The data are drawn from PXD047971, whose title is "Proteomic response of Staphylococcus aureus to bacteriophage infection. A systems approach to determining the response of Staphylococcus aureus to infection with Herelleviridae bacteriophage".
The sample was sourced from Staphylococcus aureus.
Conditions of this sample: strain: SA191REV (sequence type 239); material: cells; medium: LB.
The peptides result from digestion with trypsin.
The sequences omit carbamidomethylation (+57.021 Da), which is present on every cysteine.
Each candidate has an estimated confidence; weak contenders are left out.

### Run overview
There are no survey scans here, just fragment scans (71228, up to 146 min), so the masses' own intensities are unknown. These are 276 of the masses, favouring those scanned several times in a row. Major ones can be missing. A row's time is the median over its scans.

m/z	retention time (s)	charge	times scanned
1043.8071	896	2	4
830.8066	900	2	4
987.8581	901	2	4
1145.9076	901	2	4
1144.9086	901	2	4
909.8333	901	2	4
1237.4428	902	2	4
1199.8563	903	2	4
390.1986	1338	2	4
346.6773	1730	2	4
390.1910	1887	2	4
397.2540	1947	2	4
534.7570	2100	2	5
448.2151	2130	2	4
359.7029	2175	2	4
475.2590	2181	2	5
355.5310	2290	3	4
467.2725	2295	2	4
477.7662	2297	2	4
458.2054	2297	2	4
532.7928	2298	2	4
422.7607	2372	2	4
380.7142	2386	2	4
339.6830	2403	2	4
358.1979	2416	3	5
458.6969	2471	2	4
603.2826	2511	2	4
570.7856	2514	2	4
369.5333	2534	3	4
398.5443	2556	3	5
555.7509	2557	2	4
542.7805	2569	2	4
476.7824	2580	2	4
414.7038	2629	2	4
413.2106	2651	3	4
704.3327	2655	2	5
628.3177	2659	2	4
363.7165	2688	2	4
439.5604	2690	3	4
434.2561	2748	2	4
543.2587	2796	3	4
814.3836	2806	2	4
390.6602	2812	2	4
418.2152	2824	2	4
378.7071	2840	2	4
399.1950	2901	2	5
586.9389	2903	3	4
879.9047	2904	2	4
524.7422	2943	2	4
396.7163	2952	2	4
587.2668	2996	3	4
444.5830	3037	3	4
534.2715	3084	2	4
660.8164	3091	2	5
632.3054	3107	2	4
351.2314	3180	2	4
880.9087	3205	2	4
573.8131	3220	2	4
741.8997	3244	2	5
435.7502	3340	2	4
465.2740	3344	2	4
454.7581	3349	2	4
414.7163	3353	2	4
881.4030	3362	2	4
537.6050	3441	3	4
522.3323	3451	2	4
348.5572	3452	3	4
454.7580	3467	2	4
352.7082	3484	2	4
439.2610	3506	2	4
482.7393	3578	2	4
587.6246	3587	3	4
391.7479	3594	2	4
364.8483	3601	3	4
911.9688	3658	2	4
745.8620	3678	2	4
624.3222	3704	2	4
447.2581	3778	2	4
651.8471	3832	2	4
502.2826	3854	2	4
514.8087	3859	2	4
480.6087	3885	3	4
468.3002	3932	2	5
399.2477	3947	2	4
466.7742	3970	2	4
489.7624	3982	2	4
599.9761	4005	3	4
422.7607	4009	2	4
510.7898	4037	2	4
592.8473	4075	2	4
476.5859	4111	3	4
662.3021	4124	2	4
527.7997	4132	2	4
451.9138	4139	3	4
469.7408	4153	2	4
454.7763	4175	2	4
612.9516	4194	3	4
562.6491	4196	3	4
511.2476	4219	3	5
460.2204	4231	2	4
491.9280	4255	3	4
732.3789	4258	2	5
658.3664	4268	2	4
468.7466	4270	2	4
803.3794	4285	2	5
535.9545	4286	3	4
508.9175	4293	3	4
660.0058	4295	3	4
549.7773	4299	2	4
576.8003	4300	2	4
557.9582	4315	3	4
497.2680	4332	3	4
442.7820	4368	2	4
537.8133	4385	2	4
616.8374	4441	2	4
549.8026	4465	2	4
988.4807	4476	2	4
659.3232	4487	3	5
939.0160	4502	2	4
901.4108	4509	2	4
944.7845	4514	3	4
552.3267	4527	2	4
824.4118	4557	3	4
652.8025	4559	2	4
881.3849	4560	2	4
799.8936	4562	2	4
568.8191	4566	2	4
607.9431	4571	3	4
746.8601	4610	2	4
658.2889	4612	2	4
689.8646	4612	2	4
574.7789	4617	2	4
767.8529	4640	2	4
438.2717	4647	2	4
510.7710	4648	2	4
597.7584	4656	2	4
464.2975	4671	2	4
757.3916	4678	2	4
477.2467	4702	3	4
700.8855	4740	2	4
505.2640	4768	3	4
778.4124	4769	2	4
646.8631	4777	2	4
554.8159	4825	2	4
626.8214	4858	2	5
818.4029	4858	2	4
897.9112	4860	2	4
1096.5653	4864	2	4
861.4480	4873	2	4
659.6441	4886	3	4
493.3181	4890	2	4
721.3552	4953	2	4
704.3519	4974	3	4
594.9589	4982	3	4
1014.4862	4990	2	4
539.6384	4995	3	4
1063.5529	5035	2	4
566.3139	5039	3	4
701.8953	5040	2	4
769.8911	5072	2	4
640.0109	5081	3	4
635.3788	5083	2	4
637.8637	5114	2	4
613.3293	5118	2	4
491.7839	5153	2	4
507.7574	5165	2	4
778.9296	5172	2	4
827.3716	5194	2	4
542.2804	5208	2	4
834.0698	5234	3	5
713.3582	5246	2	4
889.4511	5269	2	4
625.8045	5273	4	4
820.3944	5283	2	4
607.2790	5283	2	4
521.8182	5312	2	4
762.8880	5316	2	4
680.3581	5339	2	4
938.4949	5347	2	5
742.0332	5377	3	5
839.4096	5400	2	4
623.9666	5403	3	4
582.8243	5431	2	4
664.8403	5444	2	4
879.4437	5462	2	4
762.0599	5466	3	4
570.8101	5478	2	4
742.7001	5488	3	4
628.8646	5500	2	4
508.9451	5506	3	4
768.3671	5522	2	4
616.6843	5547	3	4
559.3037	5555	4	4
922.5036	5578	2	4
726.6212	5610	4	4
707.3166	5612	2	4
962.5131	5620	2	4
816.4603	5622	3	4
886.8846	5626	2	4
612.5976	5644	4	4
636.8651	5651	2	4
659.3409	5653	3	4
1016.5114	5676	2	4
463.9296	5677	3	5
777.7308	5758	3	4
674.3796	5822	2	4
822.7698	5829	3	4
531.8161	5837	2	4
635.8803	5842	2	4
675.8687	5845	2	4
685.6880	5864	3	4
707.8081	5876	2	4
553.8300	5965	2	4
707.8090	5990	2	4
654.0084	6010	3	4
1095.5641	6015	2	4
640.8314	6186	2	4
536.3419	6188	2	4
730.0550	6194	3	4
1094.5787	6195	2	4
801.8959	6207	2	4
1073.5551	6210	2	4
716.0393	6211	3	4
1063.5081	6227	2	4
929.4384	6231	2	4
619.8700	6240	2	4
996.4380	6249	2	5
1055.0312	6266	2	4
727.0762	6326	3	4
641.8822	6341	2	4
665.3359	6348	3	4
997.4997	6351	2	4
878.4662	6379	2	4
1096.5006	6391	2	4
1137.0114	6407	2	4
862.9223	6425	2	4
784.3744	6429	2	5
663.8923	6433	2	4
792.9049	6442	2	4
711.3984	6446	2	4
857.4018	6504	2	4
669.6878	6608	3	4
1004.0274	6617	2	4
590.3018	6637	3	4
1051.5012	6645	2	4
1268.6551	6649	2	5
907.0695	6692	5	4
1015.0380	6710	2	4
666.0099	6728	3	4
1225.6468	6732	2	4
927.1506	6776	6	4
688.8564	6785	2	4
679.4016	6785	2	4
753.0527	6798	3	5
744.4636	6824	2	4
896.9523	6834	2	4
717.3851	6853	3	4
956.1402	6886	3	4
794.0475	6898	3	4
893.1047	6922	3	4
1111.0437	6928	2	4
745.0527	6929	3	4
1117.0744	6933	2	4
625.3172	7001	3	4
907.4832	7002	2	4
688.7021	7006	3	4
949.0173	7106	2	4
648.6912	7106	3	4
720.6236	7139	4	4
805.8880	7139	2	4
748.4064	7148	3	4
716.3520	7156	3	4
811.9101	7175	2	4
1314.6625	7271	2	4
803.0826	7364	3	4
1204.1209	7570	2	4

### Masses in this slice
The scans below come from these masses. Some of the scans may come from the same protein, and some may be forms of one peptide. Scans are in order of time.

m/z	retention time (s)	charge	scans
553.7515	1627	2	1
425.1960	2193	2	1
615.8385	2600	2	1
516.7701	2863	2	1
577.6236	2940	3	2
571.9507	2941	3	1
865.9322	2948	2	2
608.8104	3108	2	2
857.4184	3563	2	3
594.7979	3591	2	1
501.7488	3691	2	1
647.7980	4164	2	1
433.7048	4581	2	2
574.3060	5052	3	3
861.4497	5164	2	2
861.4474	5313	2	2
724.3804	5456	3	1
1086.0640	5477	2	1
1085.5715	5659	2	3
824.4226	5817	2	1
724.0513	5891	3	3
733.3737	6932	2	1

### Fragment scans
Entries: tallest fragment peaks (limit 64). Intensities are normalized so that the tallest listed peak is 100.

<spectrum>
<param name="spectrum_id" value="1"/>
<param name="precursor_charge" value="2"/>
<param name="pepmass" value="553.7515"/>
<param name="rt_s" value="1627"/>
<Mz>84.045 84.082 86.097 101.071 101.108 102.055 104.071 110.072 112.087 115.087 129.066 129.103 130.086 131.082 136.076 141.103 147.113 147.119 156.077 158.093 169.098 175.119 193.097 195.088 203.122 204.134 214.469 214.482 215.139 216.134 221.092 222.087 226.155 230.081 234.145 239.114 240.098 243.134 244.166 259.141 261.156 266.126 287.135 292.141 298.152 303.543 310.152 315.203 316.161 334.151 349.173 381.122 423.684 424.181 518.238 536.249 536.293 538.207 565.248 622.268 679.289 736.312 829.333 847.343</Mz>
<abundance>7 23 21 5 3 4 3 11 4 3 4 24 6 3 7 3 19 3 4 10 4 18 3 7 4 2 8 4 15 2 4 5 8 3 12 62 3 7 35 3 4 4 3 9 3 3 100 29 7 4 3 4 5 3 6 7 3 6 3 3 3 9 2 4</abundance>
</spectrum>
Candidate: LEQGGGTDDSK, probability 99%
Source protein: 1-pyrroline-5-carboxylate dehydrogenase (rocA, P63939)
Fragment assignments: 147.113 -> y1, 234.145 -> y2, 349.173 -> y3, 565.248 -> y5, 622.268 -> y6, 679.289 -> y7, 736.312 -> y8, 243.134 -> b2, 129.103 -> y1-H2O, 130.086 -> y1-NH3, 216.134 -> y2-H2O, 847.343 -> y9-NH3, 423.684 -> y9-H2O(2+), 424.181 -> y9-NH3(2+), 215.139 -> a2, 84.045 -> imm(E-H2O), 84.082 -> imm(K-NH3), 86.097 -> imm(L/I), 101.071 -> imm(Q), 101.108 -> imm(K), 102.055 -> imm(E)

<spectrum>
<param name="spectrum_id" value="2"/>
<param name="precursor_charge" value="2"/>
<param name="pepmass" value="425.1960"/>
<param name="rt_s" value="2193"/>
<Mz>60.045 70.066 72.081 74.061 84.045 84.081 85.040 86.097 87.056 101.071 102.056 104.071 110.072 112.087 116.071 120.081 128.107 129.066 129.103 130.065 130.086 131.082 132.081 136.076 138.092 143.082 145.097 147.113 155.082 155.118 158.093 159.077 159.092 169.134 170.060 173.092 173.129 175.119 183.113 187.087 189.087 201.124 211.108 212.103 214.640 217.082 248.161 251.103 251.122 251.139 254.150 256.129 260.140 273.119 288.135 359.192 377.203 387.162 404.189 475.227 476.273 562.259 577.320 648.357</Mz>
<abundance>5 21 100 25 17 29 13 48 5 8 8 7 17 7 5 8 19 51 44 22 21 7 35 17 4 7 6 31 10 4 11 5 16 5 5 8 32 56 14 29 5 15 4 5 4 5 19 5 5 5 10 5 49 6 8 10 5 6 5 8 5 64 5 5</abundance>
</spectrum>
Candidate: TWSANDR, probability 95%
Source protein: 1-pyrroline-5-carboxylate dehydrogenase (rocA, P63939)
Fragment assignments: 175.119 -> y1, 404.189 -> y3, 475.227 -> y4, 562.259 -> y5, 288.135 -> b2, 158.093 -> y1-NH3, 273.119 -> y2-NH3, 387.162 -> y3-NH3, 74.061 -> a1, 260.140 -> a2, 60.045 -> imm(S), 87.056 -> imm(N), 112.087 -> imm(R-NH3), 159.092 -> imm(W)

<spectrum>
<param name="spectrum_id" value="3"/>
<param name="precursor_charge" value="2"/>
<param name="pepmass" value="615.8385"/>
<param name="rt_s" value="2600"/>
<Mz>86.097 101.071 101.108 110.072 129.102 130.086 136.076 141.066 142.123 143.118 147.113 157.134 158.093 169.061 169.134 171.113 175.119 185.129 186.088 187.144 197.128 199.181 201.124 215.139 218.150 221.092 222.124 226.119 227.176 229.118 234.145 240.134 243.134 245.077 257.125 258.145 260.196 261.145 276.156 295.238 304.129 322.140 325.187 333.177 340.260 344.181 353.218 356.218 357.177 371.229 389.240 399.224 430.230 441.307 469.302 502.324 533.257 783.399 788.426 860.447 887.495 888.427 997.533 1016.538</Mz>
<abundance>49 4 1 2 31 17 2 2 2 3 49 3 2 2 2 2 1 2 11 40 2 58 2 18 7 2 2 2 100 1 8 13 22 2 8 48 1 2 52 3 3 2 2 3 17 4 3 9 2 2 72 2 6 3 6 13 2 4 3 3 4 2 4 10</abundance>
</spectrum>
Candidate: TIEVVRPSDSK, probability 95%
Source protein: Large ribosomal subunit protein uL6 (rplF, Q99S36)
Fragment assignments: 147.113 -> y1, 234.145 -> y2, 533.257 -> y5, 788.426 -> y7, 887.495 -> y8, 1016.538 -> y9, 215.139 -> b2, 344.181 -> b3, 997.533 -> b9, 129.102 -> y1-H2O, 130.086 -> y1-NH3, 197.128 -> b2-H2O, 187.144 -> a2, 86.097 -> imm(L/I), 101.108 -> imm(K)

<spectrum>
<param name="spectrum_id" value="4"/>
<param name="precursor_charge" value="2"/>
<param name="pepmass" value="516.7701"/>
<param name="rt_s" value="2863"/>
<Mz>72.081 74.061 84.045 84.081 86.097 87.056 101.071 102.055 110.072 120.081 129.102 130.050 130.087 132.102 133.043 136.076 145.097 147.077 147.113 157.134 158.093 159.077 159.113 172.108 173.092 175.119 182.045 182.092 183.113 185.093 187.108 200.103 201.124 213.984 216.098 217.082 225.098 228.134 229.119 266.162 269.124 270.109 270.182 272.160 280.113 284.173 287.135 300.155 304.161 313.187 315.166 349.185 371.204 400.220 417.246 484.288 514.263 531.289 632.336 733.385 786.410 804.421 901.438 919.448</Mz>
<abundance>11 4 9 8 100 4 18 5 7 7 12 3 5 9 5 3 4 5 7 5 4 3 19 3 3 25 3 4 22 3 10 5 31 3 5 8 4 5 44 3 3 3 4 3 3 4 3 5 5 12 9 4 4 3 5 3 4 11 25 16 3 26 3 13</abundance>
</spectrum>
Candidate: DIASDIRDK, probability 50%; alternatively something unlisted, probability 50%
Source protein: HTH-type transcriptional regulator NorG (G0Y35_09155, A0A6G4JIB9), if the peptide is right
Fragment assignments: 147.113 -> y1, 733.385 -> y6, 804.421 -> y7, 229.119 -> b2, 300.155 -> b3, 129.102 -> y1-H2O, 130.087 -> y1-NH3, 315.166 -> y5-NH3(2+), 786.410 -> y7-H2O, 201.124 -> a2, 272.160 -> a3, 159.077 -> int(AS), 84.081 -> imm(K-NH3), 86.097 -> imm(L/I)

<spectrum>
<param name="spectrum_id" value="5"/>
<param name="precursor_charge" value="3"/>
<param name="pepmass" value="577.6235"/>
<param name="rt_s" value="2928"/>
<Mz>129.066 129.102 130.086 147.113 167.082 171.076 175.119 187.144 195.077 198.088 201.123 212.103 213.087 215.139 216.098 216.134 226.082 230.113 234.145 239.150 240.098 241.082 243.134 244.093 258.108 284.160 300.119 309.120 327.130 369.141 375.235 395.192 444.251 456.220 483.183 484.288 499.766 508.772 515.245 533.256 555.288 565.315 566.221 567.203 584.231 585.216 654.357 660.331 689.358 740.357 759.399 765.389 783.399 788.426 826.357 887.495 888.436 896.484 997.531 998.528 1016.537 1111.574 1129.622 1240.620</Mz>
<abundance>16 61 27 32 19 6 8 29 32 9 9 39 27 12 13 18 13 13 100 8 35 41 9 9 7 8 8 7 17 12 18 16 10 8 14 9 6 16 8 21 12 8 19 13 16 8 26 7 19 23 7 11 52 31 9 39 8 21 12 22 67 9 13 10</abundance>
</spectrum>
Compared with scan 3, this peptide measures about 500.19 Da heavier. Recurring here: scan 3's y1, y2, y5, y7, y8 and y9.
Candidate: QEENTIEVVRPSDSK, probability 99%
Source protein: Large ribosomal subunit protein uL6 (rplF, Q99S36)
Fragment assignments: 147.113 -> y1, 234.145 -> y2, 533.256 -> y5, 689.358 -> y6, 788.426 -> y7, 887.495 -> y8, 444.251 -> y8(2+), 1016.537 -> y9, 508.772 -> y9(2+), 1129.622 -> y10, 565.315 -> y10(2+), 258.108 -> b2, 129.102 -> y1-H2O, 130.086 -> y1-NH3, 216.134 -> y2-H2O, 515.245 -> y5-H2O, 998.528 -> y9-H2O, 499.766 -> y9-H2O(2+), 240.098 -> b2-H2O, 241.082 -> b2-NH3, 369.141 -> b3-H2O, 483.183 -> b4-H2O, 584.231 -> b5-H2O, 585.216 -> b5-NH3, 826.357 -> b7-H2O, 740.357 -> b13-H2O(2+), 230.113 -> a2, 187.144 -> int(TI-CO), 198.088 -> int(NT-H2O), 215.139 -> int(TI), 216.098 -> int(NT), 226.082 -> int(EN-H2O), 243.134 -> int(IE), 244.093 -> int(EN), 300.119 -> int(PSD), 456.220 -> int(RPSD), 484.288 -> int(EVVR)

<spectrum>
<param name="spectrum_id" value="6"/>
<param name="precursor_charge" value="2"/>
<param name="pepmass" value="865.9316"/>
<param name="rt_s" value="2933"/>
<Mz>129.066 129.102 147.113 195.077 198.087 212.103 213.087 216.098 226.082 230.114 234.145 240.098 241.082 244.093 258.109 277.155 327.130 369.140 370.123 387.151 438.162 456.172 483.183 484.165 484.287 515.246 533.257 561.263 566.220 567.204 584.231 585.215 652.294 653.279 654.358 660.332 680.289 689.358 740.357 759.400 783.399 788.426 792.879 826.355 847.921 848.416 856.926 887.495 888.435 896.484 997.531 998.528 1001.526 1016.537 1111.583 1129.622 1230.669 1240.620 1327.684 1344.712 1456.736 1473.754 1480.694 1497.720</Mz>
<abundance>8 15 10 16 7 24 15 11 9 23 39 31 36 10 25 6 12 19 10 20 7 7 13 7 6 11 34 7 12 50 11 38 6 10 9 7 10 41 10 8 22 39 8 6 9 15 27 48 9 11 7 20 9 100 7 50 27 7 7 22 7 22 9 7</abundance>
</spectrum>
The same neutral mass as scan 5, at another charge and at about the same time. Shared peaks include scan 5's y1, y2, y5, y6, y7, y8, y9 and y10.
Candidate: QEENTIEVVRPSDSK, probability 99%
Source protein: Large ribosomal subunit protein uL6 (rplF, Q99S36)
Fragment assignments: 147.113 -> y1, 234.145 -> y2, 533.257 -> y5, 689.358 -> y6, 788.426 -> y7, 887.495 -> y8, 1016.537 -> y9, 1129.622 -> y10, 1230.669 -> y11, 1344.712 -> y12, 1473.754 -> y13, 258.109 -> b2, 387.151 -> b3, 1497.720 -> b13, 792.879 -> b14(2+), 129.102 -> y1-H2O, 515.246 -> y5-H2O, 998.528 -> y9-H2O, 1327.684 -> y12-NH3, 1456.736 -> y13-NH3, 240.098 -> b2-H2O, 241.082 -> b2-NH3, 369.140 -> b3-H2O, 370.123 -> b3-NH3, 483.183 -> b4-H2O, 484.165 -> b4-NH3, 584.231 -> b5-H2O, 585.215 -> b5-NH3, 826.355 -> b7-H2O, 1480.694 -> b13-NH3, 740.357 -> b13-H2O(2+), 230.114 -> a2, 856.926 -> precursor-H2O(2+), 198.087 -> int(NT-H2O), 216.098 -> int(NT), 226.082 -> int(EN-H2O), 244.093 -> int(EN), 484.287 -> int(EVVR)

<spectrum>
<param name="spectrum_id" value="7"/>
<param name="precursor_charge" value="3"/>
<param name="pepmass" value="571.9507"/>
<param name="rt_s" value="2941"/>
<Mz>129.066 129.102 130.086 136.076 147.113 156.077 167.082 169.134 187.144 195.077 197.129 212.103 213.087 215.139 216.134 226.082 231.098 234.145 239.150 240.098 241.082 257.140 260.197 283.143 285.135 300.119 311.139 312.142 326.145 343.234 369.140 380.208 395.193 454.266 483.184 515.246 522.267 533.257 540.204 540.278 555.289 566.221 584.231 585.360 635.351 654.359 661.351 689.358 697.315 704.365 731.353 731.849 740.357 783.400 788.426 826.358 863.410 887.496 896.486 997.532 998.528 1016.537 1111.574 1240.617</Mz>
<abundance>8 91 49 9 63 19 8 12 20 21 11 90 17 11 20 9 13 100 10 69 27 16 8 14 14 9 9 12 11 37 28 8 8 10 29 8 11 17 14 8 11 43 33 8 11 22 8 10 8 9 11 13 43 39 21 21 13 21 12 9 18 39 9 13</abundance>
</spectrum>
Against scan 6, this peptide measures about 17.02 Da lighter. The peaks in common include scan 6's y1, y2, y5, y6, y7, y8 and y9.
Candidate: [-17.0265]-QEENTIEVVRPSDSK, probability 99%
Source protein: Large ribosomal subunit protein uL6 (rplF, Q99S36)
Fragment assignments: 147.113 -> y1, 234.145 -> y2, 533.257 -> y5, 689.358 -> y6, 788.426 -> y7, 887.496 -> y8, 1016.537 -> y9, 241.082 -> b2, 129.102 -> y1-H2O, 130.086 -> y1-NH3, 216.134 -> y2-H2O, 515.246 -> y5-H2O, 998.528 -> y9-H2O, 731.849 -> b13-H2O(2+), 213.087 -> a2, 300.119 -> int(PSD)
Apparently also in the isolation window: TSHITIVVSDGKEEAK [z=3] - 326.145 -> b3, 540.278 -> b5, 661.351 -> y6, 863.410 -> y8

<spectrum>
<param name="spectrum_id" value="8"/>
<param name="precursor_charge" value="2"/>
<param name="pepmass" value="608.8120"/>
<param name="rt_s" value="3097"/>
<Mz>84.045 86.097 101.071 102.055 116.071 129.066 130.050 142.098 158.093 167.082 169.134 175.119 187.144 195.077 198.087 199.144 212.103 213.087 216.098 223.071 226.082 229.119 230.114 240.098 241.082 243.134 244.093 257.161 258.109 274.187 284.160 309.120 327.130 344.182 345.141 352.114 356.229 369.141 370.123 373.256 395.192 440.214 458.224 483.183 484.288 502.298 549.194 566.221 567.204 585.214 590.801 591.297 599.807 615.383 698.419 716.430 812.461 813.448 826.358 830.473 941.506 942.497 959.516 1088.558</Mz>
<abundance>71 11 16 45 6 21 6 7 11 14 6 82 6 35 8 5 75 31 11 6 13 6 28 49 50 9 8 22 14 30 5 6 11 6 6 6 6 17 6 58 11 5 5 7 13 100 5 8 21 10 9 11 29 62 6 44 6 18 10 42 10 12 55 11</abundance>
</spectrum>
Relative to scan 6, the neutral mass is about 514.24 Da lighter. Recurring here: that scan's b2. Moved by the same mass: that scan's y6 to 175.119 (y1 here), y7 to 274.187 (y2 here), y8 to 373.256 (y3 here), y9 to 502.298 (y4 here), y10 to 615.383 (y5 here).
Candidate: QEENTIEVVR, probability 99%
Source protein: Large ribosomal subunit protein uL6 (rplF, Q99S36)
Fragment assignments: 175.119 -> y1, 274.187 -> y2, 373.256 -> y3, 502.298 -> y4, 615.383 -> y5, 716.430 -> y6, 830.473 -> y7, 959.516 -> y8, 1088.558 -> y9, 258.109 -> b2, 158.093 -> y1-NH3, 257.161 -> y2-NH3, 356.229 -> y3-NH3, 484.288 -> y4-H2O, 698.419 -> y6-H2O, 812.461 -> y7-H2O, 813.448 -> y7-NH3, 941.506 -> y8-H2O, 942.497 -> y8-NH3, 240.098 -> b2-H2O, 241.082 -> b2-NH3, 369.141 -> b3-H2O, 370.123 -> b3-NH3, 483.183 -> b4-H2O, 585.214 -> b5-NH3, 826.358 -> b7-H2O, 101.071 -> a1, 230.114 -> a2, 599.807 -> precursor-H2O(2+), 198.087 -> int(NT-H2O), 199.144 -> int(VV), 216.098 -> int(NT), 226.082 -> int(EN-H2O), 229.119 -> int(EV), 243.134 -> int(IE), 244.093 -> int(EN), 327.130 -> int(ENT-H2O), 344.182 -> int(TIE), 345.141 -> int(ENT), 458.224 -> int(ENTI), 84.045 -> imm(E-H2O), 86.097 -> imm(L/I), 102.055 -> imm(E)

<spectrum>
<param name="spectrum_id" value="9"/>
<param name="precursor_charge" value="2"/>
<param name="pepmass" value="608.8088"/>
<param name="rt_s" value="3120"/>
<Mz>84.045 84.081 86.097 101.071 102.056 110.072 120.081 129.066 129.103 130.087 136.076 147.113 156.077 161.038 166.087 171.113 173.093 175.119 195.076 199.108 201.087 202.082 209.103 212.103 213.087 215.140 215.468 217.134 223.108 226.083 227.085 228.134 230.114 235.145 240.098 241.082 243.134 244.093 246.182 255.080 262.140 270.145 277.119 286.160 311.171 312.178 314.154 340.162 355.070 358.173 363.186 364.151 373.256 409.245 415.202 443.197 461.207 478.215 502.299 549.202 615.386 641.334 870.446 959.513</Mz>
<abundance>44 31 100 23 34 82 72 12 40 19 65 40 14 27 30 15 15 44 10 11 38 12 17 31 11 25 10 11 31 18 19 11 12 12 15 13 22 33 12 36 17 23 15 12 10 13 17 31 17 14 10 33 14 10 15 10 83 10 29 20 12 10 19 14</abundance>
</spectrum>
The same precursor as scan 8 and at about the same time. The peaks in common include scan 8's y1, y3, y4, y5 and y8.
Candidate: QEENTIEVVR, probability 80%; alternatively something unlisted, probability 20%
Source protein: Large ribosomal subunit protein uL6 (rplF, Q99S36), if the peptide is right
Fragment assignments: 175.119 -> y1, 373.256 -> y3, 502.299 -> y4, 615.386 -> y5, 959.513 -> y8, 240.098 -> b2-H2O, 241.082 -> b2-NH3, 101.071 -> a1, 230.114 -> a2, 84.045 -> imm(E-H2O), 86.097 -> imm(L/I), 102.056 -> imm(E)

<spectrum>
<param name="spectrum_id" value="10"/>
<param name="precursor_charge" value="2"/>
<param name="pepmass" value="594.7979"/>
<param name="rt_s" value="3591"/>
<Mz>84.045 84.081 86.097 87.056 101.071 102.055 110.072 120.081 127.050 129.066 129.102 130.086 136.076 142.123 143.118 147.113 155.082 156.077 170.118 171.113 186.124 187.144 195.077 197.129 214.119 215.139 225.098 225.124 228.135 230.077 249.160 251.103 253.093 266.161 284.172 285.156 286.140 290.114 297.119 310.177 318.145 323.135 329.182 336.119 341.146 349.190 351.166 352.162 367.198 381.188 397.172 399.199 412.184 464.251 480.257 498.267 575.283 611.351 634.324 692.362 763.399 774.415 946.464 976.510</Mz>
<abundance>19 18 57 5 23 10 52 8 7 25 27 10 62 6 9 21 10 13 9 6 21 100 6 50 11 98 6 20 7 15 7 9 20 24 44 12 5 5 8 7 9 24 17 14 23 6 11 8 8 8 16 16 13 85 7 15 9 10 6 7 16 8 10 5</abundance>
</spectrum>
Candidate: EIGDYLVDHK, probability 99%
Source protein: 1-pyrroline-5-carboxylate dehydrogenase (rocA, P63939)
Fragment assignments: 147.113 -> y1, 284.172 -> y2, 399.199 -> y3, 498.267 -> y4, 611.351 -> y5, 774.415 -> y6, 946.464 -> y8, 129.102 -> y1-H2O, 130.086 -> y1-NH3, 266.161 -> y2-H2O, 381.188 -> y3-H2O, 480.257 -> y4-H2O, 225.124 -> b2-H2O, 397.172 -> b4-H2O, 102.055 -> a1, 215.139 -> a2, 286.140 -> int(IGD), 336.119 -> int(GDY), 352.162 -> int(VDH), 84.045 -> imm(E-H2O), 84.081 -> imm(K-NH3), 86.097 -> imm(L/I), 110.072 -> imm(H), 136.076 -> imm(Y)

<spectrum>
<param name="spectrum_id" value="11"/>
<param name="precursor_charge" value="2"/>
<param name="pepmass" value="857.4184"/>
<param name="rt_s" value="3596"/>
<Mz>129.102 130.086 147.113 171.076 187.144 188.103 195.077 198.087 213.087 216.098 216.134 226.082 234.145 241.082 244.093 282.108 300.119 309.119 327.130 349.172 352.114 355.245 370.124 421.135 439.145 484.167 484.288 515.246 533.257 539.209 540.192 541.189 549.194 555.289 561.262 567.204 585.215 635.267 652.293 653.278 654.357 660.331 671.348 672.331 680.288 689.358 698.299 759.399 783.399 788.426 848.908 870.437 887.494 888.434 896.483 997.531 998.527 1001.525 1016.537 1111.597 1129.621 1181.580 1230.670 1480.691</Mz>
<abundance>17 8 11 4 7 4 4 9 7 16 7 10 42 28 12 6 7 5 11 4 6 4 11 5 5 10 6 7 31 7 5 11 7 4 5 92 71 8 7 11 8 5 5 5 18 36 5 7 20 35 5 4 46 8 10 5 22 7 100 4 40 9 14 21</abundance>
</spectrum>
The same neutral mass as scan 7, at another charge, but 11 min later. The peaks in common include that scan's b2, y1, y2, y5, y6, y7, y8 and y9.
Candidate: [-17.0265]-QEENTIEVVRPSDSK, probability 99%
Source protein: Large ribosomal subunit protein uL6 (rplF, Q99S36)
Fragment assignments: 147.113 -> y1, 234.145 -> y2, 349.172 -> y3, 533.257 -> y5, 689.358 -> y6, 788.426 -> y7, 887.494 -> y8, 1016.537 -> y9, 1129.621 -> y10, 1230.670 -> y11, 241.082 -> b2, 370.124 -> b3, 484.167 -> b4, 585.215 -> b5, 698.299 -> b6, 1181.580 -> b10, 1480.691 -> b13, 129.102 -> y1-H2O, 130.086 -> y1-NH3, 216.134 -> y2-H2O, 515.246 -> y5-H2O, 671.348 -> y6-H2O, 672.331 -> y6-NH3, 998.527 -> y9-H2O, 352.114 -> b3-H2O, 567.204 -> b5-H2O, 680.288 -> b6-H2O, 213.087 -> a2, 848.908 -> precursor-NH3(2+), 188.103 -> int(NT-CO), 198.087 -> int(NT-H2O), 216.098 -> int(NT), 226.082 -> int(EN-H2O), 244.093 -> int(EN), 282.108 -> int(PSD-H2O), 300.119 -> int(PSD), 355.245 -> int(VVR), 484.288 -> int(EVVR)

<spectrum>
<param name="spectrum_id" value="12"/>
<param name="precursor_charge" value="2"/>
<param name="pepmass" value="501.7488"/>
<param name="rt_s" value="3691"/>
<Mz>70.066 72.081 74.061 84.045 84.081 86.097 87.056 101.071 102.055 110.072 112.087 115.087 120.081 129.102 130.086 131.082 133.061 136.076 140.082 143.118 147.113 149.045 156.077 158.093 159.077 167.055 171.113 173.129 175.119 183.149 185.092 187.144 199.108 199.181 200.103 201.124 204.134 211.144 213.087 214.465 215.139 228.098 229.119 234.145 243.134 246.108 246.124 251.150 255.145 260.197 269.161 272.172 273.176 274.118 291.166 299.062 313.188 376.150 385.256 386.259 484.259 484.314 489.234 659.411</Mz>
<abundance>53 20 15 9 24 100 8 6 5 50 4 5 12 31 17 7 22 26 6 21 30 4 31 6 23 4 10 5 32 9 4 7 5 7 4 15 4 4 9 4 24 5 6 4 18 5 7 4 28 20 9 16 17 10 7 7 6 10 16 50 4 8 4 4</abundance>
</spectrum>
Candidate: TGSPDYLLH, probability 30%; alternatively something unlisted, probability 70%
Source protein: 1-pyrroline-5-carboxylate dehydrogenase (rocA, P63939), if the peptide is right
Fragment assignments: 156.077 -> y1, 269.161 -> y2, 159.077 -> b2, 246.108 -> b3, 251.150 -> y2-H2O, 228.098 -> b3-H2O, 74.061 -> a1, 131.082 -> a2, 376.150 -> int(PDY), 489.234 -> int(PDYL), 70.066 -> imm(P), 86.097 -> imm(L/I), 110.072 -> imm(H), 136.076 -> imm(Y)

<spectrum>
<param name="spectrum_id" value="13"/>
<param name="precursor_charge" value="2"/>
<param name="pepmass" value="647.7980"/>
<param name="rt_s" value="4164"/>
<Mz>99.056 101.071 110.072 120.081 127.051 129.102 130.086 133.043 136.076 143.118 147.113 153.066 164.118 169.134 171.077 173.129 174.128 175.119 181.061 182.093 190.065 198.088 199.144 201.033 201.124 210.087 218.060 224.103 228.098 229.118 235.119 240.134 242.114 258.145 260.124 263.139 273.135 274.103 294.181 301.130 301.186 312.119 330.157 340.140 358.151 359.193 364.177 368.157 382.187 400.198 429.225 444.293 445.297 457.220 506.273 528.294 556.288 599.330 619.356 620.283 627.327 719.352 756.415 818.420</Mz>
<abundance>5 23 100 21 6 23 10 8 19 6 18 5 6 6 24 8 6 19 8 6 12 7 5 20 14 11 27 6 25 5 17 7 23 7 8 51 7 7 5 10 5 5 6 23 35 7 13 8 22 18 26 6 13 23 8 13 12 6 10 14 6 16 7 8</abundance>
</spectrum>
Candidate: GCTSAVVGYHPF, probability 99%
Source protein: 1-pyrroline-5-carboxylate dehydrogenase (rocA, P63939)
Fragment assignments: 263.139 -> y2, 400.198 -> y3, 620.283 -> y5, 719.352 -> y6, 818.420 -> y7, 218.060 -> b2, 382.187 -> y3-H2O, 190.065 -> a2, 240.134 -> int(SAV-H2O), 242.114 -> int(TSA-H2O), 258.145 -> int(SAV), 260.124 -> int(TSA), 358.151 -> int(GYH), 359.193 -> int(TSAV), 457.220 -> int(VGYH), 110.072 -> imm(H), 120.081 -> imm(F), 133.043 -> imm(C(cam)), 136.076 -> imm(Y)

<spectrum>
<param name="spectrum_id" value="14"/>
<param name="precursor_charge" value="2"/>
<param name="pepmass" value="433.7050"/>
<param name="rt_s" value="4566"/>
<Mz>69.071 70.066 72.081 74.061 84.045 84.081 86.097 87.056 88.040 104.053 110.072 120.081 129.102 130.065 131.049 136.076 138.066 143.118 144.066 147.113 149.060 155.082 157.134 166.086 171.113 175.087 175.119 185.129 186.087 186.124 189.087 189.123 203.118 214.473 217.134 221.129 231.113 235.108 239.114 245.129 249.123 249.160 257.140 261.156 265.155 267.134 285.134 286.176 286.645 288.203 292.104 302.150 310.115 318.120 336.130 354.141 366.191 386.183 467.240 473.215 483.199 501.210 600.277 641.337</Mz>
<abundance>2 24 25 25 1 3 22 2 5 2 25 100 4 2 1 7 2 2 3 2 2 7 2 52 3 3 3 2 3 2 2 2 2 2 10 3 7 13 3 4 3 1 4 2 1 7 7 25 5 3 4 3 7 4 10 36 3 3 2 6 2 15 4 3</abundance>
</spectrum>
Candidate: DTHFVTF, probability 90%
Source protein: 1-pyrroline-5-carboxylate dehydrogenase (rocA, P63939)
Fragment assignments: 166.086 -> y1, 267.134 -> y2, 354.141 -> b3, 501.210 -> b4, 600.277 -> b5, 249.123 -> y2-H2O, 336.130 -> b3-H2O, 483.199 -> b4-H2O, 88.040 -> a1, 189.087 -> a2, 473.215 -> a4, 239.114 -> int(TH), 257.140 -> int(HF-CO), 285.134 -> int(HF), 386.183 -> int(THF), 72.081 -> imm(V), 74.061 -> imm(T), 110.072 -> imm(H), 120.081 -> imm(F)

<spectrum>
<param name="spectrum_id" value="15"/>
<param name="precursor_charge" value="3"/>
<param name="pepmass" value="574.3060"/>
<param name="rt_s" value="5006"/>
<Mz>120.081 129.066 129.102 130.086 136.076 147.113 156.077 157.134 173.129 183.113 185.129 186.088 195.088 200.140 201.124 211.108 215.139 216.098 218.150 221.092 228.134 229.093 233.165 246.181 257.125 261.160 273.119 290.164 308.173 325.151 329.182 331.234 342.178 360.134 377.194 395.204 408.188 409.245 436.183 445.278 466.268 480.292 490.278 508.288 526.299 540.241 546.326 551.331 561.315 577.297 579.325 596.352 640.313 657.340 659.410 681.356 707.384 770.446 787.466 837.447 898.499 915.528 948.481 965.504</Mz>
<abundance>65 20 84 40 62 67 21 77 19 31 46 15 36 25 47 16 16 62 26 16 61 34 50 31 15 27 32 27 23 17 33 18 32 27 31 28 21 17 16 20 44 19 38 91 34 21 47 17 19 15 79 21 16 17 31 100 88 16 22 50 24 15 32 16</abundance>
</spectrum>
Candidate: ALLNNMVQGVSQGYVK, probability 99%
Source protein: Large ribosomal subunit protein uL6 (rplF, Q99S36)
Fragment assignments: 147.113 -> y1, 246.181 -> y2, 409.245 -> y3, 466.268 -> y4, 681.356 -> y6, 837.447 -> y8, 965.504 -> y9, 185.129 -> b2, 526.299 -> b5, 657.340 -> b6, 129.102 -> y1-H2O, 130.086 -> y1-NH3, 577.297 -> y5-NH3, 948.481 -> y9-NH3, 508.288 -> b5-H2O, 640.313 -> b6-NH3, 157.134 -> a2, 273.119 -> int(SQG), 342.178 -> int(LNN), 360.134 -> int(NNM), 436.183 -> int(SQGY), 136.076 -> imm(Y)
Apparently also in the isolation window: HGLSLAQVQQITNLAK [z=3] - 195.088 -> b2, 218.150 -> y2, 308.173 -> b3, 331.234 -> y3, 395.204 -> b4, 445.278 -> y4, 546.326 -> y5, 579.325 -> b6, 659.410 -> y6, 707.384 -> b7, 787.466 -> y7, 915.528 -> y8

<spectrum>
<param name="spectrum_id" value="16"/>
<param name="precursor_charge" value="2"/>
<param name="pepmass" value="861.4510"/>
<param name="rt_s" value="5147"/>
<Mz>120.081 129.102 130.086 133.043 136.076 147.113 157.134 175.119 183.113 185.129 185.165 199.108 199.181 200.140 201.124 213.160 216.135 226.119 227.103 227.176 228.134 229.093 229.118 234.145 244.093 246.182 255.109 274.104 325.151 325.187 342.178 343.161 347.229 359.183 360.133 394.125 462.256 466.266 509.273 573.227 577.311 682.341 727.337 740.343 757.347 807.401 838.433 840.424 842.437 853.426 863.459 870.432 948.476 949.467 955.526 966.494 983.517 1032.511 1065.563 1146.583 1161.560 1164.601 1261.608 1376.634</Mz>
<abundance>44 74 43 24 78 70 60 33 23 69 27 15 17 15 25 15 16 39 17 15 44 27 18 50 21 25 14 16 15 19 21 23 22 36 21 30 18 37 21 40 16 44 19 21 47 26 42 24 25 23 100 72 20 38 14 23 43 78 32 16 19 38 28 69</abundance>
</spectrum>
Relative to scan 15, this peptide measures about 0.99 Da heavier. The peaks in common include scan 15's b2, y1, y2 and y4. Moved by the same mass: scan 15's y6 to 682.341, y8 to 838.433, y9 to 966.494.
Candidate: ALLNNMVQGVSQ[+0.9840]GYVK, probability 98%
Source protein: Large ribosomal subunit protein uL6 (rplF, Q99S36)
Fragment assignments: 147.113 -> y1, 246.182 -> y2, 466.266 -> y4, 682.341 -> y6, 838.433 -> y8, 966.494 -> y9, 1065.563 -> y10, 185.129 -> b2, 129.102 -> y1-H2O, 130.086 -> y1-NH3, 948.476 -> y9-H2O, 949.467 -> y9-NH3, 509.273 -> b5-NH3, 157.134 -> a2, 274.104 -> int(SQ[+0.9840]G), 342.178 -> int(LNN), 360.133 -> int(NNM), 136.076 -> imm(Y)

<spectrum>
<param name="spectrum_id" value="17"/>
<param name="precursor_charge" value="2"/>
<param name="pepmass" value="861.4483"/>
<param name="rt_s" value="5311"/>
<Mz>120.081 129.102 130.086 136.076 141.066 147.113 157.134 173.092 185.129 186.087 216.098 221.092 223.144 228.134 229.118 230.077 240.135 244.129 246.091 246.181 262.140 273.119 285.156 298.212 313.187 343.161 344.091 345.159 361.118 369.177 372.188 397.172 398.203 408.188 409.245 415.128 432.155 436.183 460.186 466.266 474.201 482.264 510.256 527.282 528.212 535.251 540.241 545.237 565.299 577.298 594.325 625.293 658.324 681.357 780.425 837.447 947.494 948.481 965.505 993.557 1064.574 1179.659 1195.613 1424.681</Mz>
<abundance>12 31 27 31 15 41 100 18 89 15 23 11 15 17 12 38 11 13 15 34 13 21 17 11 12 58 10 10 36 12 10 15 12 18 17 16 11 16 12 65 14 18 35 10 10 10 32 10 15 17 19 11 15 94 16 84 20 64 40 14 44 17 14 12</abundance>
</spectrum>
Same precursor as scan 16, but 3 min later. A modification may sit on another residue here, which would move the fragments between the two sites. The peaks in common include that scan's b2, y1, y2 and y4.
Candidate: ALLN[+0.9840]NMVQGVSQGYVK, probability 65%; alternatively ALLNN[+0.9840]MVQGVSQGYVK, probability 30%
Source protein: Large ribosomal subunit protein uL6 (rplF, Q99S36)
Fragment assignments for the first candidate: 147.113 -> y1, 246.181 -> y2, 409.245 -> y3, 466.266 -> y4, 594.325 -> y5, 681.357 -> y6, 780.425 -> y7, 837.447 -> y8, 965.505 -> y9, 1064.574 -> y10, 1195.613 -> y11, 1424.681 -> y13, 185.129 -> b2, 298.212 -> b3, 527.282 -> b5, 658.324 -> b6, 129.102 -> y1-H2O, 130.086 -> y1-NH3, 577.298 -> y5-NH3, 947.494 -> y9-H2O, 948.481 -> y9-NH3, 510.256 -> b5-NH3, 157.134 -> a2, 186.087 -> int(QG), 216.098 -> int(SQ), 221.092 -> int(GY), 228.134 -> int(VQ), 229.118 -> int(LN[+0.9840]), 230.077 -> int(N[+0.9840]N), 244.129 -> int(GVS), 246.091 -> int(NM), 273.119 -> int(SQG), 285.156 -> int(VQG), 343.161 -> int(LN[+0.9840]N), 345.159 -> int(NMV), 361.118 -> int(N[+0.9840]NM), 372.188 -> int(QGVS), 436.183 -> int(SQGY), 460.186 -> int(N[+0.9840]NMV), 474.201 -> int(LN[+0.9840]NM), 136.076 -> imm(Y)

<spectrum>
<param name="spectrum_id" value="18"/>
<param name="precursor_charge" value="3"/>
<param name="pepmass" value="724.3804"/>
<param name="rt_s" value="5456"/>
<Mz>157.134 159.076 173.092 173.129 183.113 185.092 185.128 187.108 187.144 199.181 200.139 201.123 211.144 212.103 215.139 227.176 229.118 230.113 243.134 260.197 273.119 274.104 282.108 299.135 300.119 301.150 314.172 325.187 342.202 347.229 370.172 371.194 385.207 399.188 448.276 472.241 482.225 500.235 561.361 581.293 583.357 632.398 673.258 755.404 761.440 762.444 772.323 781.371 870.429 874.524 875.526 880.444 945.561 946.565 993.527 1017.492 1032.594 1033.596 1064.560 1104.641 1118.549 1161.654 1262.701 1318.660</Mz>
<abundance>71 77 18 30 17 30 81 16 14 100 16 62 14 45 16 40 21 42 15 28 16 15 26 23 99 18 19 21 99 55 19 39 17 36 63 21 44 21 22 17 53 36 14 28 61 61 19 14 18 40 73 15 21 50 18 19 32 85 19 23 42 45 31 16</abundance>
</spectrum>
Candidate: IIDIPSDVTVTFDGN[+0.9840]HVTVK, probability 90%
Source protein: Large ribosomal subunit protein uL6 (rplF, Q99S36)
Fragment assignments: 347.229 -> y3, 583.357 -> y5, 755.404 -> y7, 870.429 -> y8, 1017.492 -> y9, 1118.549 -> y10, 1318.660 -> y12, 227.176 -> b2, 342.202 -> b3, 215.139 -> y4-NH3(2+), 199.181 -> a2, 282.108 -> int(PSD-H2O), 300.119 -> int(PSD), 399.188 -> int(PSDV), 500.235 -> int(PSDVT)

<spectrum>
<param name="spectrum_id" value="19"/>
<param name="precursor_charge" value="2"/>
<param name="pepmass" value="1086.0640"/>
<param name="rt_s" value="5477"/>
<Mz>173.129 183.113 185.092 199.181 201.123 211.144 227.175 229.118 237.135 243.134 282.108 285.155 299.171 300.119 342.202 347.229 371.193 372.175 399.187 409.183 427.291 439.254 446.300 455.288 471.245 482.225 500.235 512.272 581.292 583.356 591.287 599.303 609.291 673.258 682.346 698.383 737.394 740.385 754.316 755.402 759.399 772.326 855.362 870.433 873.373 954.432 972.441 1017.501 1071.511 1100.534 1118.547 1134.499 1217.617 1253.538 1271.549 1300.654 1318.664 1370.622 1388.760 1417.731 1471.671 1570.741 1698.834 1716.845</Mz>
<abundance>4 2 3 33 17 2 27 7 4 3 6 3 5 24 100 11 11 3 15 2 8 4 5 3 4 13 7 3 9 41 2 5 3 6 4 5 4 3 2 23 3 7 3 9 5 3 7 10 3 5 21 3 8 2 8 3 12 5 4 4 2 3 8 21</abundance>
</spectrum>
The same neutral mass as scan 18, in a different charge state and at about the same time. Shared peaks include that scan's b3, y3, y5, y7, y8, y9, y10 and y12.
Candidate: IIDIPSDVTVTFDGN[+0.9840]HVTVK, probability 99%
Source protein: Large ribosomal subunit protein uL6 (rplF, Q99S36)
Fragment assignments: 347.229 -> y3, 446.300 -> y4, 583.356 -> y5, 698.383 -> y6, 755.402 -> y7, 870.433 -> y8, 1017.501 -> y9, 1118.547 -> y10, 1217.617 -> y11, 1318.664 -> y12, 1417.731 -> y13, 1716.845 -> y16, 227.175 -> b2, 342.202 -> b3, 455.288 -> b4, 737.394 -> y7-H2O, 1100.534 -> y10-H2O, 1300.654 -> y12-H2O, 1698.834 -> y16-H2O, 199.181 -> a2, 427.291 -> a4, 173.129 -> int(VT-CO), 183.113 -> int(VT-H2O), 185.092 -> int(PS), 201.123 -> int(VT), 211.144 -> int(IP), 229.118 -> int(ID), 237.135 -> int(HV), 282.108 -> int(PSD-H2O), 300.119 -> int(PSD), 399.187 -> int(PSDV), 409.183 -> int(GN[+0.9840]HV), 439.254 -> int(IDIP), 500.235 -> int(PSDVT), 599.303 -> int(PSDVTV)

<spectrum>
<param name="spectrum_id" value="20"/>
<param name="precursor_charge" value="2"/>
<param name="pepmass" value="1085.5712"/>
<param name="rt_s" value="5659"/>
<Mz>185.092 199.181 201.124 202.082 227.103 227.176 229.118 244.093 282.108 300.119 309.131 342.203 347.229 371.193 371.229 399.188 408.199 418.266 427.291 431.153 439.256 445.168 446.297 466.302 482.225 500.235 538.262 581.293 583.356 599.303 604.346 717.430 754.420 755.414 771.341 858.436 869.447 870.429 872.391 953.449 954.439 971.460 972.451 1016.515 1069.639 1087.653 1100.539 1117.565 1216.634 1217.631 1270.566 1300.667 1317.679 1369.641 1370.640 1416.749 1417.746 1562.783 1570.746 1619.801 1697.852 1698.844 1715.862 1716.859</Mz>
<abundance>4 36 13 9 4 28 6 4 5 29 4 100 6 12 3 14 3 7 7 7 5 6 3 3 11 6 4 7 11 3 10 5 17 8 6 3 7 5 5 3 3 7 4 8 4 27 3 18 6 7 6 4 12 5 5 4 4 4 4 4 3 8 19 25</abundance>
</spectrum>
Compared with scan 19, this peptide measures about 0.99 Da lighter. Shared peaks include that scan's b2, b3, y3, y4 and y5. Moved by the same mass: scan 19's y7 to 754.420, y8 to 869.447, y9 to 1016.515, y10 to 1117.565, y11 to 1216.634.
Candidate: IIDIPSDVTVTFDGNHVTVK, probability 99%
Source protein: Large ribosomal subunit protein uL6 (rplF, Q99S36)
Fragment assignments: 347.229 -> y3, 446.297 -> y4, 583.356 -> y5, 754.420 -> y7, 869.447 -> y8, 1016.515 -> y9, 1117.565 -> y10, 1216.634 -> y11, 1317.679 -> y12, 1715.862 -> y16, 858.436 -> y16(2+), 227.176 -> b2, 342.203 -> b3, 1100.539 -> y10-NH3, 1697.852 -> y16-H2O, 1698.844 -> y16-NH3, 199.181 -> a2, 185.092 -> int(PS), 201.124 -> int(VT), 229.118 -> int(ID), 282.108 -> int(PSD-H2O), 300.119 -> int(PSD), 309.131 -> int(GNH), 399.188 -> int(PSDV), 408.199 -> int(GNHV), 439.256 -> int(IDIP), 500.235 -> int(PSDVT), 599.303 -> int(PSDVTV), 1217.631 -> y11+i, 1716.859 -> y16+i

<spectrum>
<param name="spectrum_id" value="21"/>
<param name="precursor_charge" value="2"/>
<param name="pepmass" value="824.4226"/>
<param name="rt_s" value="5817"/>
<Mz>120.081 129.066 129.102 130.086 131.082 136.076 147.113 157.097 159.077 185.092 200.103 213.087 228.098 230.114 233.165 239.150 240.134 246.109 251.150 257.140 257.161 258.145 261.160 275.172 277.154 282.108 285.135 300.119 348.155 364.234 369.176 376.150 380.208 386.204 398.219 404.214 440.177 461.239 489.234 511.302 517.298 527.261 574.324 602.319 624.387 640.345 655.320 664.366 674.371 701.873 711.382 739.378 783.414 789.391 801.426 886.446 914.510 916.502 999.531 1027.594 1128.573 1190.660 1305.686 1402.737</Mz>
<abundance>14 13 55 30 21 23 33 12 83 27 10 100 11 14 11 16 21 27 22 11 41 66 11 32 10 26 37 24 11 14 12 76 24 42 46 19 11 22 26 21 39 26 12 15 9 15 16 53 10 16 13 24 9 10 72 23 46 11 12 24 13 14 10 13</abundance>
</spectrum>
Candidate: TGSPDYLLHFLEQK, probability 99%
Source protein: 1-pyrroline-5-carboxylate dehydrogenase (rocA, P63939)
Fragment assignments: 147.113 -> y1, 275.172 -> y2, 404.214 -> y3, 517.298 -> y4, 664.366 -> y5, 801.426 -> y6, 914.510 -> y7, 1027.594 -> y8, 1190.660 -> y9, 1305.686 -> y10, 1402.737 -> y11, 701.873 -> y11(2+), 159.077 -> b2, 246.109 -> b3, 129.102 -> y1-H2O, 130.086 -> y1-NH3, 257.161 -> y2-H2O, 258.145 -> y2-NH3, 386.204 -> y3-H2O, 783.414 -> y6-H2O, 228.098 -> b3-H2O, 440.177 -> b5-H2O, 131.082 -> a2, 157.097 -> int(SP-CO), 185.092 -> int(SP), 213.087 -> int(PD), 233.165 -> int(FL-CO), 251.150 -> int(LH), 257.140 -> int(HF-CO), 261.160 -> int(FL), 277.154 -> int(YL), 282.108 -> int(SPD-H2O), 285.135 -> int(HF), 300.119 -> int(SPD), 364.234 -> int(LLH), 376.150 -> int(PDY), 398.219 -> int(LHF), 489.234 -> int(PDYL), 511.302 -> int(LLHF), 527.261 -> int(HFLE), 602.319 -> int(PDYLL), 739.378 -> int(PDYLLH), 120.081 -> imm(F), 136.076 -> imm(Y)

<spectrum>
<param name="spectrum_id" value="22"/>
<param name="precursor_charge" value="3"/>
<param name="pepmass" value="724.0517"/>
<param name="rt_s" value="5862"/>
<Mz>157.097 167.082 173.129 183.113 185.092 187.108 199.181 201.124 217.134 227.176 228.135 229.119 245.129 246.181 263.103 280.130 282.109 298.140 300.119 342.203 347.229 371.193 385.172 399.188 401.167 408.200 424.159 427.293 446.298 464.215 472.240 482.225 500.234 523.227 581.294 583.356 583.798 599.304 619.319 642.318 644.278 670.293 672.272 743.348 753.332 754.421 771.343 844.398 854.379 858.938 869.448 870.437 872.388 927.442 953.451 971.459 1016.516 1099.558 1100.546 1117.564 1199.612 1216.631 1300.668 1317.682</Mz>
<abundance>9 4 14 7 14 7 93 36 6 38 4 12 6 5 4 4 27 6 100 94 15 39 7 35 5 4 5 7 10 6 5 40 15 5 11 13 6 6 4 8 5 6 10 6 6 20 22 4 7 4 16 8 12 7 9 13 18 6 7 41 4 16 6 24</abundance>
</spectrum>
The same neutral mass as scan 20, in a different charge state, but 3 min later. Shared peaks include scan 20's y4, y5, y7, y8, y9, y10, y11 and y12.
Candidate: IIDIPSDVTVTFDGNHVTVK, probability 99%
Source protein: Large ribosomal subunit protein uL6 (rplF, Q99S36)
Fragment assignments: 246.181 -> y2, 347.229 -> y3, 446.298 -> y4, 583.356 -> y5, 754.421 -> y7, 869.448 -> y8, 1016.516 -> y9, 1117.564 -> y10, 1216.631 -> y11, 1317.682 -> y12, 227.176 -> b2, 342.203 -> b3, 1099.558 -> y10-H2O, 1100.546 -> y10-NH3, 1199.612 -> y11-NH3, 199.181 -> a2, 157.097 -> int(PS-CO), 167.082 -> int(PS-H2O), 173.129 -> int(VT-CO), 183.113 -> int(VT-H2O), 185.092 -> int(PS), 201.124 -> int(VT), 229.119 -> int(ID), 263.103 -> int(FD), 282.109 -> int(PSD-H2O), 300.119 -> int(PSD), 399.188 -> int(PSDV), 408.200 -> int(GNHV), 424.159 -> int(DGNH), 500.234 -> int(PSDVT), 599.304 -> int(PSDVTV)

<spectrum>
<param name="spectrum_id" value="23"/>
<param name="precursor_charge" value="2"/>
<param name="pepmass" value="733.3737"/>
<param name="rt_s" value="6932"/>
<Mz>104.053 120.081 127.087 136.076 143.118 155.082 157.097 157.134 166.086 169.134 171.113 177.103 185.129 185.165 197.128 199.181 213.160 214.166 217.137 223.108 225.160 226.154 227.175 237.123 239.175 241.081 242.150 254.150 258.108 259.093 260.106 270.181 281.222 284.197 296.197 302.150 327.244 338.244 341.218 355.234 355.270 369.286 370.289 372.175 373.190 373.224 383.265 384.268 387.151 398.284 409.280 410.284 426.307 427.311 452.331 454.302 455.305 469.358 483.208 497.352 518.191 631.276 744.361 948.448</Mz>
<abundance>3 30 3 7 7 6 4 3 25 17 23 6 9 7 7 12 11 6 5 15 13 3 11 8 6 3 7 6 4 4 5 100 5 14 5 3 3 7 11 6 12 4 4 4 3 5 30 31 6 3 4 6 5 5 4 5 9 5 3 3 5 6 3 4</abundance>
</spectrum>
Candidate: IMQEEIFGPVVGF, probability 85%; alternatively something unlisted, probability 15%
Source protein: 1-pyrroline-5-carboxylate dehydrogenase (rocA, P63939)
Fragment assignments: 166.086 -> y1, 223.108 -> y2, 373.190 -> b3, 631.276 -> b5, 744.361 -> b6, 948.448 -> b8, 217.137 -> a2, 104.053 -> imm(M), 120.081 -> imm(F)

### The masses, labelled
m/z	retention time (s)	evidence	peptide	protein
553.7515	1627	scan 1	LEQGGGTDDSK	rocA
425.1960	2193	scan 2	TWSANDR	rocA
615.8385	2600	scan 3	TIEVVRPSDSK	rplF
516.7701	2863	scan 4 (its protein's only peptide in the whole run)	DIASDIRDK (uncertain)	HTH-type transcriptional regulator NorG (A0A6G4JIB9), if the peptide is right (rests on one peptide)
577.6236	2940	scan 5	QEENTIEVVRPSDSK	rplF
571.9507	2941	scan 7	[-17.0265]-QEENTIEVVRPSDSK	rplF
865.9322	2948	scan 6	QEENTIEVVRPSDSK	rplF
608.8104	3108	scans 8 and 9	QEENTIEVVR	rplF
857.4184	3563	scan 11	[-17.0265]-QEENTIEVVRPSDSK	rplF
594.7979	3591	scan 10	EIGDYLVDHK	rocA
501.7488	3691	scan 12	TGSPDYLLH (only a guess)	rocA, if the peptide is right
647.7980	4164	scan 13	GCTSAVVGYHPF	rocA
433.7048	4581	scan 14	DTHFVTF	rocA
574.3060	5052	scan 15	ALLNNMVQGVSQGYVK	rplF
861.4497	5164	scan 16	ALLNNMVQGVSQ[+0.9840]GYVK	rplF
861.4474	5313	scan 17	ALLN[+0.9840]NMVQGVSQGYVK (site uncertain)	rplF
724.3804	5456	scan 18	IIDIPSDVTVTFDGN[+0.9840]HVTVK	rplF
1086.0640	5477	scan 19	IIDIPSDVTVTFDGN[+0.9840]HVTVK	rplF
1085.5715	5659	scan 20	IIDIPSDVTVTFDGNHVTVK	rplF
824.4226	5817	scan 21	TGSPDYLLHFLEQK	rocA
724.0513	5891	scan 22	IIDIPSDVTVTFDGNHVTVK	rplF
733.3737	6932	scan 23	IMQEEIFGPVVGF	rocA

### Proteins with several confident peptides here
- Scans 1, 2, 10, 13, 14, 21 and 23: 7 peptides of 1-pyrroline-5-carboxylate dehydrogenase (rocA, P63939). These scans cover residues 91-97, 240-256, 383-393, 411-423, 472-483 and 495-508 of its 514 residues. Scan 12 may belong here too.
- Scans 3, 5, 6, 7, 8, 11, 15, 16, 17, 18, 19, 20 and 22: 5 peptides of Large ribosomal subunit protein uL6 (rplF, Q99S36). These scans cover residues 8-27, 45-59 and 70-85 of its 178 residues. Scan 9 may belong here too.